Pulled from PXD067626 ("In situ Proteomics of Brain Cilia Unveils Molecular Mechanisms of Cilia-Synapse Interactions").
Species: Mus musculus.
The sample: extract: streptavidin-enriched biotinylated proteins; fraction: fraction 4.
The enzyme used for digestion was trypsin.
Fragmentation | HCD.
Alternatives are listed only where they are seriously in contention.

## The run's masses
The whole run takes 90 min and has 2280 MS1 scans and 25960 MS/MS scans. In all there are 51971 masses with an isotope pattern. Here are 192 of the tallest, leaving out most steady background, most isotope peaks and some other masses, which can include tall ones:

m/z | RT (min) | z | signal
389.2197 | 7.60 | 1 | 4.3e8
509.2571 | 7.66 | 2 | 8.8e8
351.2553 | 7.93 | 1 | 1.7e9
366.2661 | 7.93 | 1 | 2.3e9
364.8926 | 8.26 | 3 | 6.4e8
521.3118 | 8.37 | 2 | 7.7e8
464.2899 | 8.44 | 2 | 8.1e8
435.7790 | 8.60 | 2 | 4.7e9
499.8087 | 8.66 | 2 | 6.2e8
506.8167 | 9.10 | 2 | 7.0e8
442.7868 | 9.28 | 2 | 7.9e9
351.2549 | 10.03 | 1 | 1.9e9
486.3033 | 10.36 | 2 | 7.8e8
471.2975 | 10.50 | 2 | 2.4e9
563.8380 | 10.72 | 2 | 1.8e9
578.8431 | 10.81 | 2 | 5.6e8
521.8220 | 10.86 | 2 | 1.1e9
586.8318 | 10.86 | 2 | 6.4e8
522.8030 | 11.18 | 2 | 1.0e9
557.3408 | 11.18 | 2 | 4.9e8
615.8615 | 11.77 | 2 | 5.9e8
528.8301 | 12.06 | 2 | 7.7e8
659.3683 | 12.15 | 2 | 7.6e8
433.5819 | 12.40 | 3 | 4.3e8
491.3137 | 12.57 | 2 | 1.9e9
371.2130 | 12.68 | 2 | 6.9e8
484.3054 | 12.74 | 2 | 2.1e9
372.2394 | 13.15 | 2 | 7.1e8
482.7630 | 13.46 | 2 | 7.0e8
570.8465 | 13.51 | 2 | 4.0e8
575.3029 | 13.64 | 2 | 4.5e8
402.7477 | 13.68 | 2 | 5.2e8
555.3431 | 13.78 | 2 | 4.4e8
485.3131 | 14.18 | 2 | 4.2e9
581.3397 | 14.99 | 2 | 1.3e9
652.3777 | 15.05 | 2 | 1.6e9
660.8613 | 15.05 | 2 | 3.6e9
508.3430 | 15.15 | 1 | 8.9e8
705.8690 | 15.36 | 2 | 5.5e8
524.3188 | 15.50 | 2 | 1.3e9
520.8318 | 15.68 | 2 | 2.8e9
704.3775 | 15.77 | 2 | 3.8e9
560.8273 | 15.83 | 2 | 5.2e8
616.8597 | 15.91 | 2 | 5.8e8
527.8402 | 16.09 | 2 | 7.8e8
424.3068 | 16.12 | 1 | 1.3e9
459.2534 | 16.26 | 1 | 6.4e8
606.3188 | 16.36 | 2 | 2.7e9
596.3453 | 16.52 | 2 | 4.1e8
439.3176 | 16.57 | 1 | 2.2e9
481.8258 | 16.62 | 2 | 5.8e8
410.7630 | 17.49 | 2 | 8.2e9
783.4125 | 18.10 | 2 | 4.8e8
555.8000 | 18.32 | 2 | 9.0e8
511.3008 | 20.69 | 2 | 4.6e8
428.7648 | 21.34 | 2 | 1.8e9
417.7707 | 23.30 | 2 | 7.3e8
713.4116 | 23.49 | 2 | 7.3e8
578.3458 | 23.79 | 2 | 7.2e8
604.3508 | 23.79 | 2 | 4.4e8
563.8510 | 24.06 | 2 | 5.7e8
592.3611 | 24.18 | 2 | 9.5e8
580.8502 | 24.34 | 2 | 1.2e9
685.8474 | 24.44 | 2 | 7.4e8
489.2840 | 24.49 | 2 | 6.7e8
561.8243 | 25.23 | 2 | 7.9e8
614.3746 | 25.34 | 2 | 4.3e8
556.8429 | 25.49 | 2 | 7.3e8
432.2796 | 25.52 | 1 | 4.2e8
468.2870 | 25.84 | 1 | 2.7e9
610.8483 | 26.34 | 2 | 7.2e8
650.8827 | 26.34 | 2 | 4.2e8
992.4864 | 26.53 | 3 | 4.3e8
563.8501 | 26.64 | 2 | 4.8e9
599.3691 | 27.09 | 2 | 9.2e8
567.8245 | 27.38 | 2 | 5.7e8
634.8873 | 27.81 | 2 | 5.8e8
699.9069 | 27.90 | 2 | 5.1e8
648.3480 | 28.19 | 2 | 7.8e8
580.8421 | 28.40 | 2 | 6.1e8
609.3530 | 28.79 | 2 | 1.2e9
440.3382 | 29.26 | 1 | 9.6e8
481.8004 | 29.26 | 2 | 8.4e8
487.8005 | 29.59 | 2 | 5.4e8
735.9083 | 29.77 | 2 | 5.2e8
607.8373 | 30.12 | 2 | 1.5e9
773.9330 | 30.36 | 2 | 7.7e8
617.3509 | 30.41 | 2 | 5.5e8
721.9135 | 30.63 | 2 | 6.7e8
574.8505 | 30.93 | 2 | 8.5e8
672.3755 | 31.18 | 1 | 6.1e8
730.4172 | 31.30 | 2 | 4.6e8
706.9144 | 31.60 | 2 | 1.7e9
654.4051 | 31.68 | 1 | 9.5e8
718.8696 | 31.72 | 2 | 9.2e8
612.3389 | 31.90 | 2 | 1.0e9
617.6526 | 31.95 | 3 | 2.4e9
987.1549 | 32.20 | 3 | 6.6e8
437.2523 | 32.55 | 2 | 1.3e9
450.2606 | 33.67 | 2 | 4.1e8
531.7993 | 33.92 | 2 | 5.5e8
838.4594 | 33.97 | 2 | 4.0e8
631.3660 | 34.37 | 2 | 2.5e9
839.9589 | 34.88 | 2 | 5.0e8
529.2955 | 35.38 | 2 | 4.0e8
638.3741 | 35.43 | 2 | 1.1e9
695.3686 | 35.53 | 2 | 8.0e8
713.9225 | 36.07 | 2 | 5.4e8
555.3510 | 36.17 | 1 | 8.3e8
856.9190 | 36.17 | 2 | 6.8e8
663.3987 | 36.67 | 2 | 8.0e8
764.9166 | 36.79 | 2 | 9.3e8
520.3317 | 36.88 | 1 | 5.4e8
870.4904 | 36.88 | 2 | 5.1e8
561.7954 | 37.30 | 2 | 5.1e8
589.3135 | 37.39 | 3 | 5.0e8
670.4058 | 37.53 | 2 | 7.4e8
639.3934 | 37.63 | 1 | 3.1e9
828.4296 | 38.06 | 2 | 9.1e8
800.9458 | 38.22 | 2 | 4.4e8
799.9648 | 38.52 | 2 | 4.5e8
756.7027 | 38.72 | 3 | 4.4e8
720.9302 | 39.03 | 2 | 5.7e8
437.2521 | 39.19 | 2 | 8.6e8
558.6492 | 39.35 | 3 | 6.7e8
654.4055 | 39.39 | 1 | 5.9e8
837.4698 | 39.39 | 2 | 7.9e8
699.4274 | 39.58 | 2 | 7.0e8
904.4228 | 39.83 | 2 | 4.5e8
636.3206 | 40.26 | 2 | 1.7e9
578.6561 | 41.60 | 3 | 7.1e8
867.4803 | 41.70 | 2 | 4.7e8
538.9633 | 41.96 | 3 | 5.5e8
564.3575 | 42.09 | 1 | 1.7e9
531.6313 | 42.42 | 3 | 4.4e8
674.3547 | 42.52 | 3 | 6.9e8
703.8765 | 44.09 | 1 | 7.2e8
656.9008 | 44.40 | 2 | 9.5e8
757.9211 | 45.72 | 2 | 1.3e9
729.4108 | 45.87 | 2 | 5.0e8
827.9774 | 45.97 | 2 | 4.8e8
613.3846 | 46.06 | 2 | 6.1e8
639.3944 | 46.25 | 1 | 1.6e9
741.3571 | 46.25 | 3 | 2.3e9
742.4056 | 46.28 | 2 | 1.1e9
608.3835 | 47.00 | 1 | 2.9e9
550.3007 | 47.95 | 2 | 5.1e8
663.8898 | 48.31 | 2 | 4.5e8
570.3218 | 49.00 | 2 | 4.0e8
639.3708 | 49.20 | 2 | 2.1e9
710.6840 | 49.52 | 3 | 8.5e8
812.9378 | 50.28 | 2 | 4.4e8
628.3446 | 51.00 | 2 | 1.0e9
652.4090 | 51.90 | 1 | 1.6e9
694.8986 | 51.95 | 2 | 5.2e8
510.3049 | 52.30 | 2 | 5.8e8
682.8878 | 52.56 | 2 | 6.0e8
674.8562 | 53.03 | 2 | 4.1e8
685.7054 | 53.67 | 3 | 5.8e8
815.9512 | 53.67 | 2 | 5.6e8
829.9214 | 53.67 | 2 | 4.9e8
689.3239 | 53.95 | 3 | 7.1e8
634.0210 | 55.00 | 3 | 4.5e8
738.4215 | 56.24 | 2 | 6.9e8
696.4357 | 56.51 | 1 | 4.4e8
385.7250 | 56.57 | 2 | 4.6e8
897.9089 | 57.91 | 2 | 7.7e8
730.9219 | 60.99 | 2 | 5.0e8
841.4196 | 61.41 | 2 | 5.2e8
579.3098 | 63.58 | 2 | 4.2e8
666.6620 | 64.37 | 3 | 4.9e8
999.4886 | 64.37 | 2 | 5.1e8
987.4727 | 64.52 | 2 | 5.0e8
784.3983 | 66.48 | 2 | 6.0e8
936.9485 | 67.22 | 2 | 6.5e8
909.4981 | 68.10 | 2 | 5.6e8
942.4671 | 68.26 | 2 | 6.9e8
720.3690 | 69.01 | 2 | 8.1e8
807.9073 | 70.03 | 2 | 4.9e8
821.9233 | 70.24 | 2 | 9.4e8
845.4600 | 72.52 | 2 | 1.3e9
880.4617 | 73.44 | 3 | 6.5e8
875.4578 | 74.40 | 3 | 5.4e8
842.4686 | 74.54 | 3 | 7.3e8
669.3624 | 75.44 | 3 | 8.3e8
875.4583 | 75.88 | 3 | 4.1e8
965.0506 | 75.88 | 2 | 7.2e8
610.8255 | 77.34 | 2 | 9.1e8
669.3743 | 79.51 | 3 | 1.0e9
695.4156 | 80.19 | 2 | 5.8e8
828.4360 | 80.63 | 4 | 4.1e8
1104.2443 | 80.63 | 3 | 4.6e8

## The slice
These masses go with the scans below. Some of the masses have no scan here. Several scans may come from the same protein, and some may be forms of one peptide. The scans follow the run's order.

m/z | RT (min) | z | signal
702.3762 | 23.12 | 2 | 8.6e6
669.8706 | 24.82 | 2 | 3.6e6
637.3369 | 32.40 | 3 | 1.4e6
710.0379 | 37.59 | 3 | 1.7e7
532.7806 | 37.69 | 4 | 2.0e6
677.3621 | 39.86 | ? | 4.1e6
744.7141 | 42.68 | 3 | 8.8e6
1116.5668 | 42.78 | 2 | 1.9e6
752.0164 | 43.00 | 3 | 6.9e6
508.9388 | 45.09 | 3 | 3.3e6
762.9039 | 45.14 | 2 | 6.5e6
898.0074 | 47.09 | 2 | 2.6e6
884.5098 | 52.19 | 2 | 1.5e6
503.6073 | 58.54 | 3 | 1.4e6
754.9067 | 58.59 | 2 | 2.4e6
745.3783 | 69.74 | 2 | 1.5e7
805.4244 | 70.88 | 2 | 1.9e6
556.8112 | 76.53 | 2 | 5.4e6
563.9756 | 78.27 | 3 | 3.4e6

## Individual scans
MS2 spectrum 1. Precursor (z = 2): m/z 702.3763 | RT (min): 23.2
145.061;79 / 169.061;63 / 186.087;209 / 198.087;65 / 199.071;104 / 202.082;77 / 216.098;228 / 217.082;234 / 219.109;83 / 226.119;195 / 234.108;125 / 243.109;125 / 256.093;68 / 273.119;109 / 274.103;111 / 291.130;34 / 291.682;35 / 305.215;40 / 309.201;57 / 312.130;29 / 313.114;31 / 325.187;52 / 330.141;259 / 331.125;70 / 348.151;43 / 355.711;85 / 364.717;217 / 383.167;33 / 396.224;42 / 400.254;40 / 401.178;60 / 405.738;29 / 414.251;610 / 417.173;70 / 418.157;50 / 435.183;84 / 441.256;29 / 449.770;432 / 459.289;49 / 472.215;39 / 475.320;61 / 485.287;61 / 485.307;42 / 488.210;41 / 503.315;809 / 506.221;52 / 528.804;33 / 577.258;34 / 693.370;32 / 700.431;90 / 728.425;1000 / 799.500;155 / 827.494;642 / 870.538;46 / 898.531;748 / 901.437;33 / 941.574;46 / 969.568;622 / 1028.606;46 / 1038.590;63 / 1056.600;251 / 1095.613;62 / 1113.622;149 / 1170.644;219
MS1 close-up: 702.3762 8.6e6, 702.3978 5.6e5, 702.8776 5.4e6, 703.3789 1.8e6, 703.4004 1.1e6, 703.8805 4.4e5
Ions assigned: 728.43 is b4 | 503.32 is b2 | 898.53 is b6 | 827.49 is b5 | 969.57 is b7 | 330.14 is y4-H2O | 1056.60 is b8 | 217.08 is y2-NH3 | 216.10 is y2-H2O | 1170.64 is b10 | 186.09 is internal GQ | 226.12 is internal PQ | 799.50 is a5 | 1113.62 is b9 | 234.11 is y2 | 243.11 is internal GGQ | 274.10 is y3-NH3 | 273.12 is y3-H2O | 700.43 is a4 | 435.18 is y5 | 145.06 is internal SG | 202.08 is internal SGG | 331.13 is y4-NH3 | 417.17 is y5-H2O | 1038.59 is b8-H2O | 1095.61 is b9-H2O | 475.32 is a2 | 325.19 is internal PQV | 506.22 is y6 | 418.16 is y5-NH3 | 941.57 is a7 | 1028.61 is a8 | 870.54 is a6 | 348.15 is y4 | 485.31 is b2-H2O | 396.22 is internal PQVA | 488.21 is y6-H2O | 305.22 is whole tag | 291.13 is y3 | 577.26 is y7 | 901.44 is y10 | 693.37 is parent-H2O 2+
Peptide: [TMTpro]-PTPQVAASGGQS - 99%

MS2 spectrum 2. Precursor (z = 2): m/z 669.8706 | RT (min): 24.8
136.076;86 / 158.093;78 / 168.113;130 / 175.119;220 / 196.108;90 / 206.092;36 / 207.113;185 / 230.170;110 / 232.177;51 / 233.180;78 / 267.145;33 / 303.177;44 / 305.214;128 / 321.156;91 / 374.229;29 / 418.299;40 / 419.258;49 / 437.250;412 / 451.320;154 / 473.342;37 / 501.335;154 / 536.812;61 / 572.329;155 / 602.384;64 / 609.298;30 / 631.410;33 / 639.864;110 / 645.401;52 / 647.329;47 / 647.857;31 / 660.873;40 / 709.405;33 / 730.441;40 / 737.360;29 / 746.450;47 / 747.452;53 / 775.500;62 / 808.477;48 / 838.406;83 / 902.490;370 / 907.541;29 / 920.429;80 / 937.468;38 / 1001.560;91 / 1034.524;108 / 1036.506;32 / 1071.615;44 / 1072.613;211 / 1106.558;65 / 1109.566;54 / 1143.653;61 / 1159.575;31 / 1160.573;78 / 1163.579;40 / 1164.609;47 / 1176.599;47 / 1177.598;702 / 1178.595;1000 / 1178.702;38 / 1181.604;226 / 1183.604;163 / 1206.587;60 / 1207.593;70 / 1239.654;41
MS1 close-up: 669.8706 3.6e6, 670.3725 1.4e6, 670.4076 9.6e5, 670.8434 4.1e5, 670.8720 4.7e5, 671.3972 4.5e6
Ions assigned: 437.25 is y3 | 902.49 is b6 | 175.12 is y1 | 501.34 is b2 | 305.21 is whole tag | 321.16 is y2-NH3 | 1001.56 is b7 | 136.08 is imm Y | 838.41 is y7 | 158.09 is y1-NH3 | 602.38 is b3 | 730.44 is b4 | 937.47 is y8 | 473.34 is a2 | 609.30 is y5 | 737.36 is y6
Peptide: [TMTpro]-PVTQGDVYR - 99%

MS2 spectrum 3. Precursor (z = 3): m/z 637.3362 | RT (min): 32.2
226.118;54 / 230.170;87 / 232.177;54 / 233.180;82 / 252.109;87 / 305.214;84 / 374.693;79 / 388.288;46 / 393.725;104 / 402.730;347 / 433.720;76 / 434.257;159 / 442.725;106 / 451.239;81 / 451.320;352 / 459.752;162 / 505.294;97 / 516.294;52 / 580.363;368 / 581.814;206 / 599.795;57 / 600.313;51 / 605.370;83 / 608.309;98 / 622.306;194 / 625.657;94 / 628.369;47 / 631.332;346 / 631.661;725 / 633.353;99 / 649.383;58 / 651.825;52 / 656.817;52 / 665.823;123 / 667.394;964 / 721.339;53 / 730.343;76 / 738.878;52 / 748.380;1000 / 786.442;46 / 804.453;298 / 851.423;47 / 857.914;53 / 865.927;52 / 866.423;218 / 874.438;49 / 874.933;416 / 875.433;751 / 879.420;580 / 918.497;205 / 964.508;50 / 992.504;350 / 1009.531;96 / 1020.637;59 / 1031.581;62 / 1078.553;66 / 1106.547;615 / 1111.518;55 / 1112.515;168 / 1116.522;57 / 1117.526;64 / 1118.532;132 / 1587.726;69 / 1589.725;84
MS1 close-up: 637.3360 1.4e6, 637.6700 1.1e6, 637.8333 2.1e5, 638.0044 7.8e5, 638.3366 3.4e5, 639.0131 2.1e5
Ions assigned: 748.38 is b4 | 667.39 is y3 | 631.66 is parent-NH3 3+ | 1106.55 is b7 | 879.42 is b5 | 580.36 is y2 | 451.32 is y1 | 992.50 is b6 | 402.73 is y4 2+ | 631.33 is parent-H2O 3+ | 804.45 is y4 | 581.81 is y7 2+ | 918.50 is y5 | 622.31 is b8 2+ | 459.75 is y5 2+ | 434.26 is b1 | 665.82 is b9 2+ | 393.73 is y4-H2O 2+ | 633.35 is b3 | 505.29 is b2 | 252.11 is internal NH | 305.21 is whole tag | 451.24 is y5-NH3 2+ | 730.34 is b10 2+ | 1078.55 is a7 | 1031.58 is y6 | 649.38 is y3-H2O | 721.34 is b10-H2O 2+ | 656.82 is b9-H2O 2+ | 516.29 is y6 2+ | 738.88 is y10 2+ | 964.51 is a6 | 851.42 is a5 | 786.44 is y4-H2O
Peptide: [TMTpro]-EAQDMLNHSEK[TMTpro] - 99%

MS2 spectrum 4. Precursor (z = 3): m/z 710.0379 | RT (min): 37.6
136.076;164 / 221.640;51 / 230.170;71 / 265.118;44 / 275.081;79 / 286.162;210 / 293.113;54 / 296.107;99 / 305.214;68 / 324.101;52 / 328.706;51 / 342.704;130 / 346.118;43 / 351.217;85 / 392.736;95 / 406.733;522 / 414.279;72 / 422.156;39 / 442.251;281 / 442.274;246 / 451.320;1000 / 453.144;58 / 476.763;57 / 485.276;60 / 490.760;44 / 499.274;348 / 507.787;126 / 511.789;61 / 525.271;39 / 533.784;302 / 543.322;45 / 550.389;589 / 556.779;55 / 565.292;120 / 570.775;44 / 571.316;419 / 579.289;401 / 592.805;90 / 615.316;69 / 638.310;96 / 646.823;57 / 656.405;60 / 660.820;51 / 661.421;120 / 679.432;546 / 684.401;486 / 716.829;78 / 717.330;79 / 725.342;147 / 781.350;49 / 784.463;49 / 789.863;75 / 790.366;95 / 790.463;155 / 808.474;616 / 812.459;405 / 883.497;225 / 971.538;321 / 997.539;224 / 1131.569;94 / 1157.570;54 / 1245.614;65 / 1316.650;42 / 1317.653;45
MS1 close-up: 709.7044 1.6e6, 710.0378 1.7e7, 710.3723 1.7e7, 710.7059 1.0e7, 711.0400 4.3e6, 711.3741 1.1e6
Ions assigned: 451.32 is y1 | 808.47 is y4 | 550.39 is y2 | 679.43 is y3 | 406.73 is b4 2+ | 684.40 is b3 | 571.32 is b2 | 812.46 is b4 | 579.29 is b7 2+ | 499.27 is b6 2+ | 971.54 is y5 | 442.25 is b5 2+ | 442.27 is b1 | 883.50 is b5 | 997.54 is b6 | 286.16 is b2 2+ | 136.08 is imm Y | 790.46 is y4-H2O | 725.34 is b9 2+ | 342.70 is b3 2+ | 661.42 is y3-H2O | 296.11 is internal C[Carbamidomethyl]Y-CO | 790.37 is b10 2+ isotope | 1131.57 is y6 | 275.08 is internal NC[Carbamidomethyl] | 717.33 is b9-NH3 2+ isotope | 716.83 is b9-NH3 2+ | 789.86 is b10 2+ | 414.28 is a1 | 305.21 is whole tag | 1245.61 is y7 | 656.41 is a3 | 453.14 is internal C[Carbamidomethyl]YE | 1157.57 is b7 | 293.11 is internal YE | 324.10 is internal C[Carbamidomethyl]Y | 660.82 is b8 2+ | 221.64 is b1 2+ | 784.46 is a4 | 781.35 is b10-NH3 2+ | 543.32 is a2 | 1317.65 is y8 isotope | 490.76 is b6-NH3 2+ | 570.78 is b7-NH3 2+ | 265.12 is internal YE-CO | 346.12 is internal ANC[Carbamidomethyl] | 1316.65 is y8 | 422.16 is internal YEE
Peptide: [TMTpro]-HELQANC[Carbamidomethyl]YEEVK[TMTpro] - 99%

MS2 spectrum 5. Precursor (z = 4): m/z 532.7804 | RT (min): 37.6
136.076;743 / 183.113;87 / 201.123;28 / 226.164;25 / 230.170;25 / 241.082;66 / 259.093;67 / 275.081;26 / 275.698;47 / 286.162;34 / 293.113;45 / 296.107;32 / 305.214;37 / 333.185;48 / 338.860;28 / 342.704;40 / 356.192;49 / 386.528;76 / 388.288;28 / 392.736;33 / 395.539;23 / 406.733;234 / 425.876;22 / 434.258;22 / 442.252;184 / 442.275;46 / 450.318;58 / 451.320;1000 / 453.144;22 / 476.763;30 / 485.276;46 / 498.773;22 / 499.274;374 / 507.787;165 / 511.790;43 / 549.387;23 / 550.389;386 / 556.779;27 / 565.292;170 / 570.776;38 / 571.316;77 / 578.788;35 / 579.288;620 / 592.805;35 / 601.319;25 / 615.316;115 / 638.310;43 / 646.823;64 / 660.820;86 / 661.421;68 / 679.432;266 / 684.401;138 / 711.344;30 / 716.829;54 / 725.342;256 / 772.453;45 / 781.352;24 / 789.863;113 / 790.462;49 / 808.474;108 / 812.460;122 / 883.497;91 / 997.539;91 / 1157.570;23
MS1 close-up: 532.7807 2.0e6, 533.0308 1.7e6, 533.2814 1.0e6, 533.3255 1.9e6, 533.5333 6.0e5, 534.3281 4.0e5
The same neutral mass as scan 4, at another charge and at about the same time. Recurring here: that scan's b7 2+, b8 2+, b9 2+, b10 2+, y1, y2, y3 and y4.
Ions assigned: 451.32 is y1 | 136.08 is imm Y | 579.29 is b7 2+ | 550.39 is y2 | 499.27 is b6 2+ | 679.43 is y3 | 725.34 is b9 2+ | 406.73 is b4 2+ | 442.25 is b5 2+ | 684.40 is b3 | 812.46 is b4 | 789.86 is b10 2+ | 808.47 is y4 | 883.50 is b5 | 997.54 is b6 | 660.82 is b8 2+ | 571.32 is b2 | 661.42 is y3-H2O | 259.09 is internal EE | 241.08 is internal EE-H2O | 716.83 is b9-NH3 2+ | 790.46 is y4-H2O | 275.70 is y2 2+ | 442.28 is b1 | 293.11 is internal YE | 342.70 is b3 2+ | 570.78 is b7-NH3 2+ | 305.21 is whole tag | 286.16 is b2 2+ | 275.08 is internal NC[Carbamidomethyl] | 226.16 is y1 2+ | 781.35 is b10-NH3 2+ | 1157.57 is b7 | 453.14 is internal C[Carbamidomethyl]YE
Peptide: [TMTpro]-HELQANC[Carbamidomethyl]YEEVK[TMTpro] - 99%

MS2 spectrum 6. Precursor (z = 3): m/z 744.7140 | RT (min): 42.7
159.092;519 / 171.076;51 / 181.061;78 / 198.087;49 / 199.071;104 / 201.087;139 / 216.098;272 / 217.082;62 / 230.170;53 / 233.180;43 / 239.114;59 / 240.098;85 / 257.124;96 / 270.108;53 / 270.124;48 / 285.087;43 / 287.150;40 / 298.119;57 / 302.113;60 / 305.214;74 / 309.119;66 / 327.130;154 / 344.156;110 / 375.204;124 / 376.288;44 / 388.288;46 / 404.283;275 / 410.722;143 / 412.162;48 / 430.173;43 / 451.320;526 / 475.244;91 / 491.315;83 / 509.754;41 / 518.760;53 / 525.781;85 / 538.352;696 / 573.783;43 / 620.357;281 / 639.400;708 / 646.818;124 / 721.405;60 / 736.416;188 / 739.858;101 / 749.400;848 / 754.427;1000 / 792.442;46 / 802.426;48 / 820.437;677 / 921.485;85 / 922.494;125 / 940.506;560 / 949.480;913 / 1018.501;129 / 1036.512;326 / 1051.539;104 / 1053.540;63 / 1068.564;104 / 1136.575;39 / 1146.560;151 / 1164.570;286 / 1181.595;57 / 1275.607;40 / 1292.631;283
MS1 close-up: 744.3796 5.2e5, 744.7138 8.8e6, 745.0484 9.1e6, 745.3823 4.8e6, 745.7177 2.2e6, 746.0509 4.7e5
Ions assigned: 754.43 is y4 | 949.48 is b6 | 749.40 is b4 | 639.40 is y3 | 538.35 is y2 | 820.44 is b5 | 940.51 is y5 | 451.32 is y1 | 159.09 is imm W | 1036.51 is b7 | 1164.57 is b8 | 1292.63 is b9 | 620.36 is b3 | 404.28 is b1 | 216.10 is internal SQ | 736.42 is y4-H2O | 1146.56 is b8-H2O | 201.09 is internal EA | 1018.50 is b7-H2O | 922.49 is y5-H2O | 344.16 is internal SQQ | 199.07 is internal SE-H2O | 1068.56 is y6 | 1051.54 is y6-NH3 | 257.12 is internal QQ | 525.78 is y6-H2O 2+ | 921.49 is a6 | 491.32 is b2 | 305.21 is whole tag | 217.08 is internal SE | 721.41 is a4 | 302.11 is internal WD | 198.09 is internal SQ-H2O | 802.43 is b5-H2O | 792.44 is a5 | 376.29 is a1 | 430.17 is internal QWD | 1275.61 is b9-NH3 | 1136.58 is a8
Peptide: [TMTpro]-VSEEAESQQWDTSK[TMTpro] - 99%

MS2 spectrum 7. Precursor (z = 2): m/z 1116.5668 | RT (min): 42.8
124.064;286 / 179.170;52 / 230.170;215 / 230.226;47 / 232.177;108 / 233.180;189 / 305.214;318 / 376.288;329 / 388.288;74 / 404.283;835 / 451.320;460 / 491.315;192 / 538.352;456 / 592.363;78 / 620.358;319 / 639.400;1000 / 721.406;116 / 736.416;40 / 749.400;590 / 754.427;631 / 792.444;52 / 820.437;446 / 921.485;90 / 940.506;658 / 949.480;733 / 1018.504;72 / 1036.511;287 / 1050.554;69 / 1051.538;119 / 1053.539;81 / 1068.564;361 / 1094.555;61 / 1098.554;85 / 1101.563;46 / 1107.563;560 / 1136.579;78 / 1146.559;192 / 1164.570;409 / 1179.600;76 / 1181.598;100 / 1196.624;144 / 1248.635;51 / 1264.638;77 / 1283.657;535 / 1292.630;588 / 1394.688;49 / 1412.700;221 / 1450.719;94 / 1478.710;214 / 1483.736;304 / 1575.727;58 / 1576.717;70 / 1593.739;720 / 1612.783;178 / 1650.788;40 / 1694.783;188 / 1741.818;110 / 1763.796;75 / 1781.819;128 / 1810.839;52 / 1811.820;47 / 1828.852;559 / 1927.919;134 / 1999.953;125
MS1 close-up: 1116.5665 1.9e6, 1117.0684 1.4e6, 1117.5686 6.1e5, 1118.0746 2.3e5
The same neutral mass as scan 6, at another charge and at about the same time. Recurring here: scan 6's b8, b9, y1, y2, y3, y4, y5 and y6.
Ions assigned: 639.40 is y3 | 404.28 is b1 | 949.48 is b6 | 1593.74 is b11 | 940.51 is y5 | 754.43 is y4 | 749.40 is b4 | 1292.63 is b9 | 1107.56 is parent-H2O 2+ | 1828.85 is y13 | 1283.66 is y8 | 451.32 is y1 | 538.35 is y2 | 820.44 is b5 | 1164.57 is b8 | 1068.56 is y6 | 376.29 is a1 | 620.36 is b3 | 305.21 is whole tag | 1483.74 is y10 | 1036.51 is b7 | 1412.70 is y9 | 1478.71 is b10 | 491.32 is b2 | 1146.56 is b8-H2O | 1694.78 is b12 | 1612.78 is y11 | 1196.62 is y7 | 1781.82 is b13 | 1051.54 is y6-NH3 | 721.41 is a4 | 1741.82 is y12 | 1450.72 is a10 | 921.49 is a6 | 1136.58 is a8 | 592.36 is a3 | 1264.64 is a9 | 1179.60 is y7-NH3 | 1763.80 is b13-H2O | 1018.50 is b7-H2O | 1576.72 is b11-NH3 | 1050.55 is y6-H2O | 1575.73 is b11-H2O | 1810.84 is y13-H2O | 792.44 is a5 | 1394.69 is y9-H2O | 1811.82 is y13-NH3 | 736.42 is y4-H2O
Peptide: [TMTpro]-VSEEAESQQWDTSK[TMTpro] - 99%

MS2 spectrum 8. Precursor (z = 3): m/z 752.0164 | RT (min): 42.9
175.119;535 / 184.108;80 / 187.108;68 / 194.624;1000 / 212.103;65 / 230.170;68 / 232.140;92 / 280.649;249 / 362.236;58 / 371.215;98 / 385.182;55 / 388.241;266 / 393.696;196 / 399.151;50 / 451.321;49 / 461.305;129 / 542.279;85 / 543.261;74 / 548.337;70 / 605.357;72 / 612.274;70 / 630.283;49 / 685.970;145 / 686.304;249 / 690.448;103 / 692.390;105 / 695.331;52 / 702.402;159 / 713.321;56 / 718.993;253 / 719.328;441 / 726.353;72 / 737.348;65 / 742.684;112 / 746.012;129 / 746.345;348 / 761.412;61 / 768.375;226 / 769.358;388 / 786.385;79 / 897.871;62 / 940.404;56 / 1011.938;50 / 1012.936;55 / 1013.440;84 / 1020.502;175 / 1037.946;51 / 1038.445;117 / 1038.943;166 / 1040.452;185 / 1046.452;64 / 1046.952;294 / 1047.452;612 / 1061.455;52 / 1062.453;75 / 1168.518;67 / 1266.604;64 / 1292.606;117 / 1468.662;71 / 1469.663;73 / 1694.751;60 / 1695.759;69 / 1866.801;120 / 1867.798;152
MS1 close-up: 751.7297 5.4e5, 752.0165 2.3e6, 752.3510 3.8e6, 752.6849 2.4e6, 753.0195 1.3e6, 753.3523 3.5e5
Ions assigned: -
Peptide: none found

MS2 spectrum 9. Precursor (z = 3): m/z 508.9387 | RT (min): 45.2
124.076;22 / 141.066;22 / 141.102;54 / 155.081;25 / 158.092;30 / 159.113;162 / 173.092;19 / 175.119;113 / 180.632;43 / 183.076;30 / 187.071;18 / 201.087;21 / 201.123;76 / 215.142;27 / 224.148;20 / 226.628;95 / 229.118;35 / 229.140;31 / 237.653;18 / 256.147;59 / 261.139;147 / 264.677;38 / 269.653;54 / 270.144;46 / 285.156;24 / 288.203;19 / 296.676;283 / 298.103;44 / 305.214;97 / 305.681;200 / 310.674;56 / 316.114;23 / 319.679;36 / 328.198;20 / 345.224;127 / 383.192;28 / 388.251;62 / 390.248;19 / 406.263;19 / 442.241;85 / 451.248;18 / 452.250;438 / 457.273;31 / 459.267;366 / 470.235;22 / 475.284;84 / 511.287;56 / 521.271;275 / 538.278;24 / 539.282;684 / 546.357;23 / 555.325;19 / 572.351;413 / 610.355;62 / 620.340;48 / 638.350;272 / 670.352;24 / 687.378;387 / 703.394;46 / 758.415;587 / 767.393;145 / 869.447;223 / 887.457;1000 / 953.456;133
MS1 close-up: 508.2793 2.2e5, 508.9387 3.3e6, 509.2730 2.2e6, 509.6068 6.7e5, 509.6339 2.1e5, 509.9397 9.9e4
Ions assigned: 887.46 is y8 | 539.28 is b2 | 758.42 is y7 | 452.25 is b1 | 572.35 is y5 | 687.38 is y6 | 459.27 is y4 | 521.27 is b2-H2O | 638.35 is b3 | 869.45 is y8-H2O | 767.39 is b4 | 953.46 is b6 | 345.22 is y3 | 175.12 is y1 | 305.21 is whole tag | 442.24 is y4-NH3 | 475.28 is b2-CH4SO | 201.12 is internal VE-CO | 610.36 is a3 | 511.29 is a2 | 620.34 is b3-H2O | 703.39 is b4-CH4SO | 298.10 is internal EAD-H2O | 229.12 is internal VE | 158.09 is y1-NH3 | 183.08 is internal EA-H2O | 285.16 is internal ING | 670.35 is y6-NH3 | 316.11 is internal EAD | 201.09 is internal EA | 328.20 is y3-NH3 | 288.20 is y2 | 173.09 is internal EA-CO | 555.33 is y5-NH3 | 187.07 is internal AD
Peptide: [TMTpro]-M[Oxidation]SVEADINGLR - 99%

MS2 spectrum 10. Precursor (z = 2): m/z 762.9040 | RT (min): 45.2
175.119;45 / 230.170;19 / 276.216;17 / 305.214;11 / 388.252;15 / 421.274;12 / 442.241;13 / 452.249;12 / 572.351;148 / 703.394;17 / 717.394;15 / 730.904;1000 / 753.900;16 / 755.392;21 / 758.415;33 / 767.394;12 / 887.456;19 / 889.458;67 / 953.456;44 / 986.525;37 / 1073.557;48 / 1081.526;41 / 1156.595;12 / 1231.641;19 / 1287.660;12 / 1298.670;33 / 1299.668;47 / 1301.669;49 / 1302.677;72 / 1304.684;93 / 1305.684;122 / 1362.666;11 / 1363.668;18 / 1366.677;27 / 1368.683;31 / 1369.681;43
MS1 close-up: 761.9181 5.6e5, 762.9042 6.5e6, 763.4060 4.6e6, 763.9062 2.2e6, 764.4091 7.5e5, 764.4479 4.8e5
Same neutral mass as scan 9, in a different charge state and at about the same time. The peaks in common include that scan's b1, b4, b6, y1, y5, y7 and y8.
Ions assigned: 730.90 is parent-CH4SO 2+ | 572.35 is y5 | 889.46 is b6-CH4SO | 1073.56 is y10 | 175.12 is y1 | 953.46 is b6 | 986.53 is y9 | 758.42 is y7 | 887.46 is y8 | 703.39 is b4-CH4SO | 753.90 is parent-H2O 2+ | 442.24 is y4-NH3 | 767.39 is b4 | 452.25 is b1 | 305.21 is whole tag
Peptide: [TMTpro]-M[Oxidation]SVEADINGLR - 99%

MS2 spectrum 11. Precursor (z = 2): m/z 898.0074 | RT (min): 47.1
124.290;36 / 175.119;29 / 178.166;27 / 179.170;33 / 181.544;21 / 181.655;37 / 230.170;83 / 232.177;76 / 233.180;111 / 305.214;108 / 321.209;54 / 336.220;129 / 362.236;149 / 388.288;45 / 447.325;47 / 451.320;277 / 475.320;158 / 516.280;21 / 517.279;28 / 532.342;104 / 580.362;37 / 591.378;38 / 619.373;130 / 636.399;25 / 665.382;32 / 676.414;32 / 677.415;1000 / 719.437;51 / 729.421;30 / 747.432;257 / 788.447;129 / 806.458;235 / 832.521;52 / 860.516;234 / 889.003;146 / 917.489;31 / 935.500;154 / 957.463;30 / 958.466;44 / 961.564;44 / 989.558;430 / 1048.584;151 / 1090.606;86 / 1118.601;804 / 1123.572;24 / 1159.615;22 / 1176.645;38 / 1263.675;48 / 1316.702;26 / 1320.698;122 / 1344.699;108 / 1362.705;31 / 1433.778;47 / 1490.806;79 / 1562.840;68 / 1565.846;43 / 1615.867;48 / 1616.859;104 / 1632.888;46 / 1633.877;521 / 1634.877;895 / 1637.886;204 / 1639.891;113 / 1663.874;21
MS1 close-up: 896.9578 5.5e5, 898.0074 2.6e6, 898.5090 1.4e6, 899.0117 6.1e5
Ions assigned: 677.42 is y3 | 1118.60 is b8 | 989.56 is b7 | 451.32 is y1 | 747.43 is b5 | 806.46 is y4 | 860.52 is b6 | 475.32 is b2 | 935.50 is y5 | 1048.58 is y6 | 362.24 is b1 | 889.00 is parent-H2O 2+ | 619.37 is b4 | 788.45 is y4-H2O | 1320.70 is y9 | 305.21 is whole tag | 1344.70 is b10 | 532.34 is b3 | 1090.61 is a8 | 832.52 is a6 | 719.44 is a5 | 1263.68 is y8 | 447.33 is a2 | 1433.78 is y10 | 961.56 is a7 | 591.38 is a4 | 1176.65 is y7 | 580.36 is y2 | 917.49 is y5-H2O | 729.42 is b5-H2O | 1316.70 is a10 | 1159.62 is y7-NH3 | 516.28 is y6-NH3 2+
Peptide: [TMTpro]-GLGSQLEEPEK[TMTpro] - 99%

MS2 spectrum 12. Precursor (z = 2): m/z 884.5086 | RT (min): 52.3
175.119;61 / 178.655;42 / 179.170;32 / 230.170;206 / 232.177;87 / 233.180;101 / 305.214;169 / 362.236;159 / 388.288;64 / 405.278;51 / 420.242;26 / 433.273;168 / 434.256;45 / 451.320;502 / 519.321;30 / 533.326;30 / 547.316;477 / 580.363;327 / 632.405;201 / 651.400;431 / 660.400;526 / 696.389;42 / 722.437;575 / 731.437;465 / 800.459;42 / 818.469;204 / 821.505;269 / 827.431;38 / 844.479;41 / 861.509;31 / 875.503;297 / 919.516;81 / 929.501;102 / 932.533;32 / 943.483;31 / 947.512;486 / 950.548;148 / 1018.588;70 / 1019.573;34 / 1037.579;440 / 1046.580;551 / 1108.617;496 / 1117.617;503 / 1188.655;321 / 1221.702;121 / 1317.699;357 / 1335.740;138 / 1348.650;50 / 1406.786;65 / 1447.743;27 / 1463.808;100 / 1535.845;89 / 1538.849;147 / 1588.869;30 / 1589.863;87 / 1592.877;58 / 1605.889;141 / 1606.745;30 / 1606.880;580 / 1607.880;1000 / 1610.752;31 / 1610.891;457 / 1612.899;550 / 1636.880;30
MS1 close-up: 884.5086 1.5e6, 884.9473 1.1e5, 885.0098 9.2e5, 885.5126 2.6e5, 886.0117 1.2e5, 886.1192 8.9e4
Ions assigned: 722.44 is y4 | 1046.58 is b8 | 660.40 is b4 | 1117.62 is b9 | 451.32 is y1 | 1108.62 is y8 | 947.51 is b7 | 547.32 is b3 | 731.44 is b5 | 1037.58 is y7 | 651.40 is y3 | 1317.70 is b11 | 580.36 is y2 | 1188.66 is b10 | 875.50 is parent-H2O 2+ | 821.51 is y5 | 818.47 is b6 | 632.41 is a4 | 305.21 is whole tag | 433.27 is b2 | 362.24 is b1 | 950.55 is y6 | 1335.74 is y10 | 1221.70 is y9 | 929.50 is b7-H2O | 919.52 is a7 | 1018.59 is a8 | 1406.79 is y11 | 405.28 is a2 | 800.46 is b6-H2O | 1019.57 is y7-H2O | 932.53 is y6-H2O | 519.32 is a3
Peptide: [TMTpro]-GANIASEVAAEK[TMTpro] - 99%

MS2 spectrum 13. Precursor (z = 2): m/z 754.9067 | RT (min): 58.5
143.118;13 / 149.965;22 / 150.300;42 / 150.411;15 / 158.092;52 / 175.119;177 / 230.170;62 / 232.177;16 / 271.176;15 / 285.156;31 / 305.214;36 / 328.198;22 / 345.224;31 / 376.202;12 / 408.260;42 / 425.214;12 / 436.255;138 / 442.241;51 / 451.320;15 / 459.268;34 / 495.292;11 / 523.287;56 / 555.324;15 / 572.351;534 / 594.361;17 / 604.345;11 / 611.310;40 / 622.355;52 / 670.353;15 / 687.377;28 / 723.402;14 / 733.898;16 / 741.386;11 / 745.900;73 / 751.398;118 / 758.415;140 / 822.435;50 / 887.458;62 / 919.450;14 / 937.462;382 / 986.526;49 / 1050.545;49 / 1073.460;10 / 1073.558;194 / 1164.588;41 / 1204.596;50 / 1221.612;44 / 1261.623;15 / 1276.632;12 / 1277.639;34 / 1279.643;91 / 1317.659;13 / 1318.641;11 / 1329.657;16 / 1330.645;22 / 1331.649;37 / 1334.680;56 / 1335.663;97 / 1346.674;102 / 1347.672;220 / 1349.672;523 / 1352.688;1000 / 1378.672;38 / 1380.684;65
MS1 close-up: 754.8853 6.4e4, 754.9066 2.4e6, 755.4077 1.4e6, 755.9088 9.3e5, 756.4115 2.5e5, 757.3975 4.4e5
Against scan 10, the neutral mass is about 15.99 Da lighter. The peaks in common include that scan's y1, y5, y7, y8, y9 and y10. Moved by the same mass: that scan's b1 to 436.26, b4 to 751.40, b6 to 937.46.
Ions assigned: 572.35 is y5 | 937.46 is b6 | 1073.56 is y10 | 175.12 is y1 | 758.42 is y7 | 436.26 is b1 | 751.40 is b4 | 745.90 is parent-H2O 2+ | 887.46 is y8 | 523.29 is b2 | 158.09 is y1-NH3 | 622.36 is b3 | 442.24 is y4-NH3 | 822.44 is b5 | 1050.55 is b7 | 986.53 is y9 | 1221.61 is b9 | 408.26 is a1 | 1164.59 is b8 | 305.21 is whole tag | 459.27 is y4 | 285.16 is internal ING | 345.22 is y3 | 687.38 is y6 | 328.20 is y3-NH3 | 594.36 is a3 | 555.32 is y5-NH3 | 271.18 is y2-NH3 | 670.35 is y6-NH3 | 919.45 is b6-H2O | 723.40 is a4 | 1317.66 is b10-NH3 | 741.39 is y7-NH3 | 604.35 is b3-H2O | 495.29 is a2
Peptide: [TMTpro]-MSVEADINGLR - 99%

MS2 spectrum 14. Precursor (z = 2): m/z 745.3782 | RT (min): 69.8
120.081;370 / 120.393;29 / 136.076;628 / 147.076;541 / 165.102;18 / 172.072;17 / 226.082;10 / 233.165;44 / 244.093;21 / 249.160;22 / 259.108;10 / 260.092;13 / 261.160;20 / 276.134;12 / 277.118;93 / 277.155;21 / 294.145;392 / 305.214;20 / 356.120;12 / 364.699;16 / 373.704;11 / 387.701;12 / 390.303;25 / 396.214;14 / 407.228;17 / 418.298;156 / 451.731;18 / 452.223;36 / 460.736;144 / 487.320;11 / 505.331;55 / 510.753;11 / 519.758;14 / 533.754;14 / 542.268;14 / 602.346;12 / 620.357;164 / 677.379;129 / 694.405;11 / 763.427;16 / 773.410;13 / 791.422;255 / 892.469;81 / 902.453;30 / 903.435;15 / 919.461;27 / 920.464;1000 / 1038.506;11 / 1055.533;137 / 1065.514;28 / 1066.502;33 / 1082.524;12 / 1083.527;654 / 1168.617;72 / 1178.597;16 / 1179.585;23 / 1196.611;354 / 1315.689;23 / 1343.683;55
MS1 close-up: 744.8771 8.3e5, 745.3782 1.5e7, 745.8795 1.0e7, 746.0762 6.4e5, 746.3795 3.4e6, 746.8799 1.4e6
Ions assigned: 920.46 is b6 | 1083.53 is b7 | 136.08 is imm Y | 147.08 is y1 | 294.15 is y2 | 120.08 is imm F | 1196.61 is b8 | 791.42 is b5 | 620.36 is b3 | 418.30 is b1 | 1055.53 is a7 | 677.38 is b4 | 277.12 is y2-NH3 | 892.47 is a6 | 1168.62 is a8 | 505.33 is b2 | 1343.68 is b9 | 233.17 is internal LF-CO | 1066.50 is b7-NH3 | 902.45 is b6-H2O | 1065.51 is b7-H2O | 390.30 is a1 | 1315.69 is a9 | 1179.59 is b8-NH3 | 249.16 is internal YL-CO | 277.16 is internal YL | 244.09 is internal NE | 261.16 is internal LF | 305.21 is whole tag | 407.23 is y3 | 172.07 is internal GN | 1178.60 is b8-H2O | 763.43 is a5 | 903.44 is b6-NH3 | 773.41 is b5-H2O | 276.13 is y2-H2O | 602.35 is b3-H2O | 487.32 is b2-H2O | 226.08 is internal NE-H2O
Peptide: [TMTpro]-LSDGNEYLFQ - 99%

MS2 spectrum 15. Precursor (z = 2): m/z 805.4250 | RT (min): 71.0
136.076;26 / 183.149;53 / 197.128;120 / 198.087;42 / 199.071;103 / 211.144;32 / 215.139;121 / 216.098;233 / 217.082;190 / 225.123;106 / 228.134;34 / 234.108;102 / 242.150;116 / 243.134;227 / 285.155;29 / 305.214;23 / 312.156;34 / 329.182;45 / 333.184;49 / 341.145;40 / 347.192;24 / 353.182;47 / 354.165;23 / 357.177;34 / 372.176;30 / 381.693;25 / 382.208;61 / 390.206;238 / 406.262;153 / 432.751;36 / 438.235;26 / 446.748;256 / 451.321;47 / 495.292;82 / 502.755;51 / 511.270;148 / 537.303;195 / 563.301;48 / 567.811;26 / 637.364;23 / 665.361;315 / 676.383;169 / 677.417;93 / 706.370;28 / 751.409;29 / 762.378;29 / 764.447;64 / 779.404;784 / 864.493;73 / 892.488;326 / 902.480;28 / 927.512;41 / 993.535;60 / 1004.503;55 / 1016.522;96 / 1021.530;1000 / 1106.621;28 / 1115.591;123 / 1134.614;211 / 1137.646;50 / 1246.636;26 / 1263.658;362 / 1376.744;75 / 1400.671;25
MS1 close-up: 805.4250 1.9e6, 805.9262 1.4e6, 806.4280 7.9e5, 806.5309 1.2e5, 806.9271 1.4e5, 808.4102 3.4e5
Ions assigned: 1021.53 is b6 | 779.40 is b4 | 1263.66 is b8 | 892.49 is b5 | 665.36 is b3 | 216.10 is y2-H2O | 243.13 is internal LE | 1134.61 is b7 | 537.30 is b2 | 217.08 is y2-NH3 | 406.26 is b1 | 215.14 is internal LE-CO | 242.15 is internal LQ | 225.12 is internal LE-H2O | 234.11 is y2 | 1376.74 is b9 | 864.49 is a5 | 993.54 is a6 | 1004.50 is b6-NH3 | 329.18 is y3-H2O | 357.18 is internal NLE | 228.13 is internal NL | 372.18 is internal EIE | 762.38 is b4-NH3 | 751.41 is a4 | 1106.62 is a7 | 1246.64 is b8-NH3 | 347.19 is y3 | 354.17 is internal EIE-H2O | 305.21 is whole tag | 637.36 is a3
Peptide: [TMTpro]-TMQNLEIELQS - 99%

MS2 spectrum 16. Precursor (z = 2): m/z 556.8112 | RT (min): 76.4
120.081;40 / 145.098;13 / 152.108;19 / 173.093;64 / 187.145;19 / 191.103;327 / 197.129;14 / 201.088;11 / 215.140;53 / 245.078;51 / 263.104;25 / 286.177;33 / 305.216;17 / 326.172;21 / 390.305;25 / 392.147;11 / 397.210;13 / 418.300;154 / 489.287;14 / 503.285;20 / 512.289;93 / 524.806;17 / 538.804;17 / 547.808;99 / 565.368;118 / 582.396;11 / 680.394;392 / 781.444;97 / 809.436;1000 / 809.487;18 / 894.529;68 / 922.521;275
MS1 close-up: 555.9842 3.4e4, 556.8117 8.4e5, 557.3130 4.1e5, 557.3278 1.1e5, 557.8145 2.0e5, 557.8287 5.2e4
Ions assigned: 809.44 is b4 | 680.39 is b3 | 191.10 is y2 | 922.52 is b5 | 418.30 is b1 | 565.37 is b2 | 547.81 is parent-H2O 2+ | 781.44 is a4 | 894.53 is a5 | 173.09 is y2-H2O | 215.14 is internal LT | 245.08 is internal DE | 120.08 is imm F | 286.18 is y3-H2O | 390.31 is a1 | 263.10 is internal FD | 187.15 is internal LT-CO | 305.22 is whole tag | 197.13 is internal LT-H2O | 392.15 is internal FDE
Peptide: [TMTpro]-LFDELTA - 98%

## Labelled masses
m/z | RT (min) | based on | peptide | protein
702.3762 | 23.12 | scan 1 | [TMTpro]-PTPQVAASGGQS | Ppp2r5b
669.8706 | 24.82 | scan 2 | [TMTpro]-PVTQGDVYR | Rock1
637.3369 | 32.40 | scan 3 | [TMTpro]-EAQDMLNHSEK[TMTpro] | Rock1
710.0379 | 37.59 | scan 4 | [TMTpro]-HELQANC[Carbamidomethyl]YEEVK[TMTpro] | Cfl1
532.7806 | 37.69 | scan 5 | [TMTpro]-HELQANC[Carbamidomethyl]YEEVK[TMTpro] | Cfl1
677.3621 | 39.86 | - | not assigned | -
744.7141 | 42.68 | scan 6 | [TMTpro]-VSEEAESQQWDTSK[TMTpro] | Sptbn1
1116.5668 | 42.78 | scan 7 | [TMTpro]-VSEEAESQQWDTSK[TMTpro] | Sptbn1
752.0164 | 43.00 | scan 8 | not assigned | -
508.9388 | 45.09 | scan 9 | [TMTpro]-M[Oxidation]SVEADINGLR | Krt14 (or a close relative), a contaminant
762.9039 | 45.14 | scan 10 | [TMTpro]-M[Oxidation]SVEADINGLR | Krt14 (or a close relative), a contaminant
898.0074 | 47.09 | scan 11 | [TMTpro]-GLGSQLEEPEK[TMTpro] | Wdr81
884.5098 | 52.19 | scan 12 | [TMTpro]-GANIASEVAAEK[TMTpro] | Gpd1l
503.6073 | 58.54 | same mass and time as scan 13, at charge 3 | [TMTpro]-MSVEADINGLR | Krt14 (or a close relative), a contaminant
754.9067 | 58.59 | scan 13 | [TMTpro]-MSVEADINGLR | Krt14 (or a close relative), a contaminant
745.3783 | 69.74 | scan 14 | [TMTpro]-LSDGNEYLFQ | Sptbn1
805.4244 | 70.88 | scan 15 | [TMTpro]-TMQNLEIELQS | Krt14 (or a close relative), a contaminant
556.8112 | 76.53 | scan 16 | [TMTpro]-LFDELTA | Ppp2r5b (or a close relative)
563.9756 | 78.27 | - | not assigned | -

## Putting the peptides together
- Scans 1 and 16: 2 peptides of Serine/threonine-protein phosphatase 2A 56 kDa regulatory subunit beta isoform (Ppp2r5b, Q6PD28). These scans cover residues 435-441 and 486-497 of its 497 residues. 1 of the peptides could also come from a close relative.
- Scans 2 and 3: 2 peptides of Rho-associated protein kinase 1 (Rock1, P70335). These scans cover residues 654-664 and 1178-1186 of its 1354 residues.
- Scans 6, 7 and 14: 2 peptides of Spectrin beta chain, non-erythrocytic 1 (Sptbn1, Q62261). These scans cover residues 2109-2122 and 2278-2287 of its 2363 residues.
- Scans 9, 10, 13 and 15: 2 peptides of Keratin, type I cytoskeletal 14 (Krt14, Q61781), a common contaminant. These scans cover residues 218-228 and 343-353 of its 484 residues. 1 of the peptides could also come from a close relative.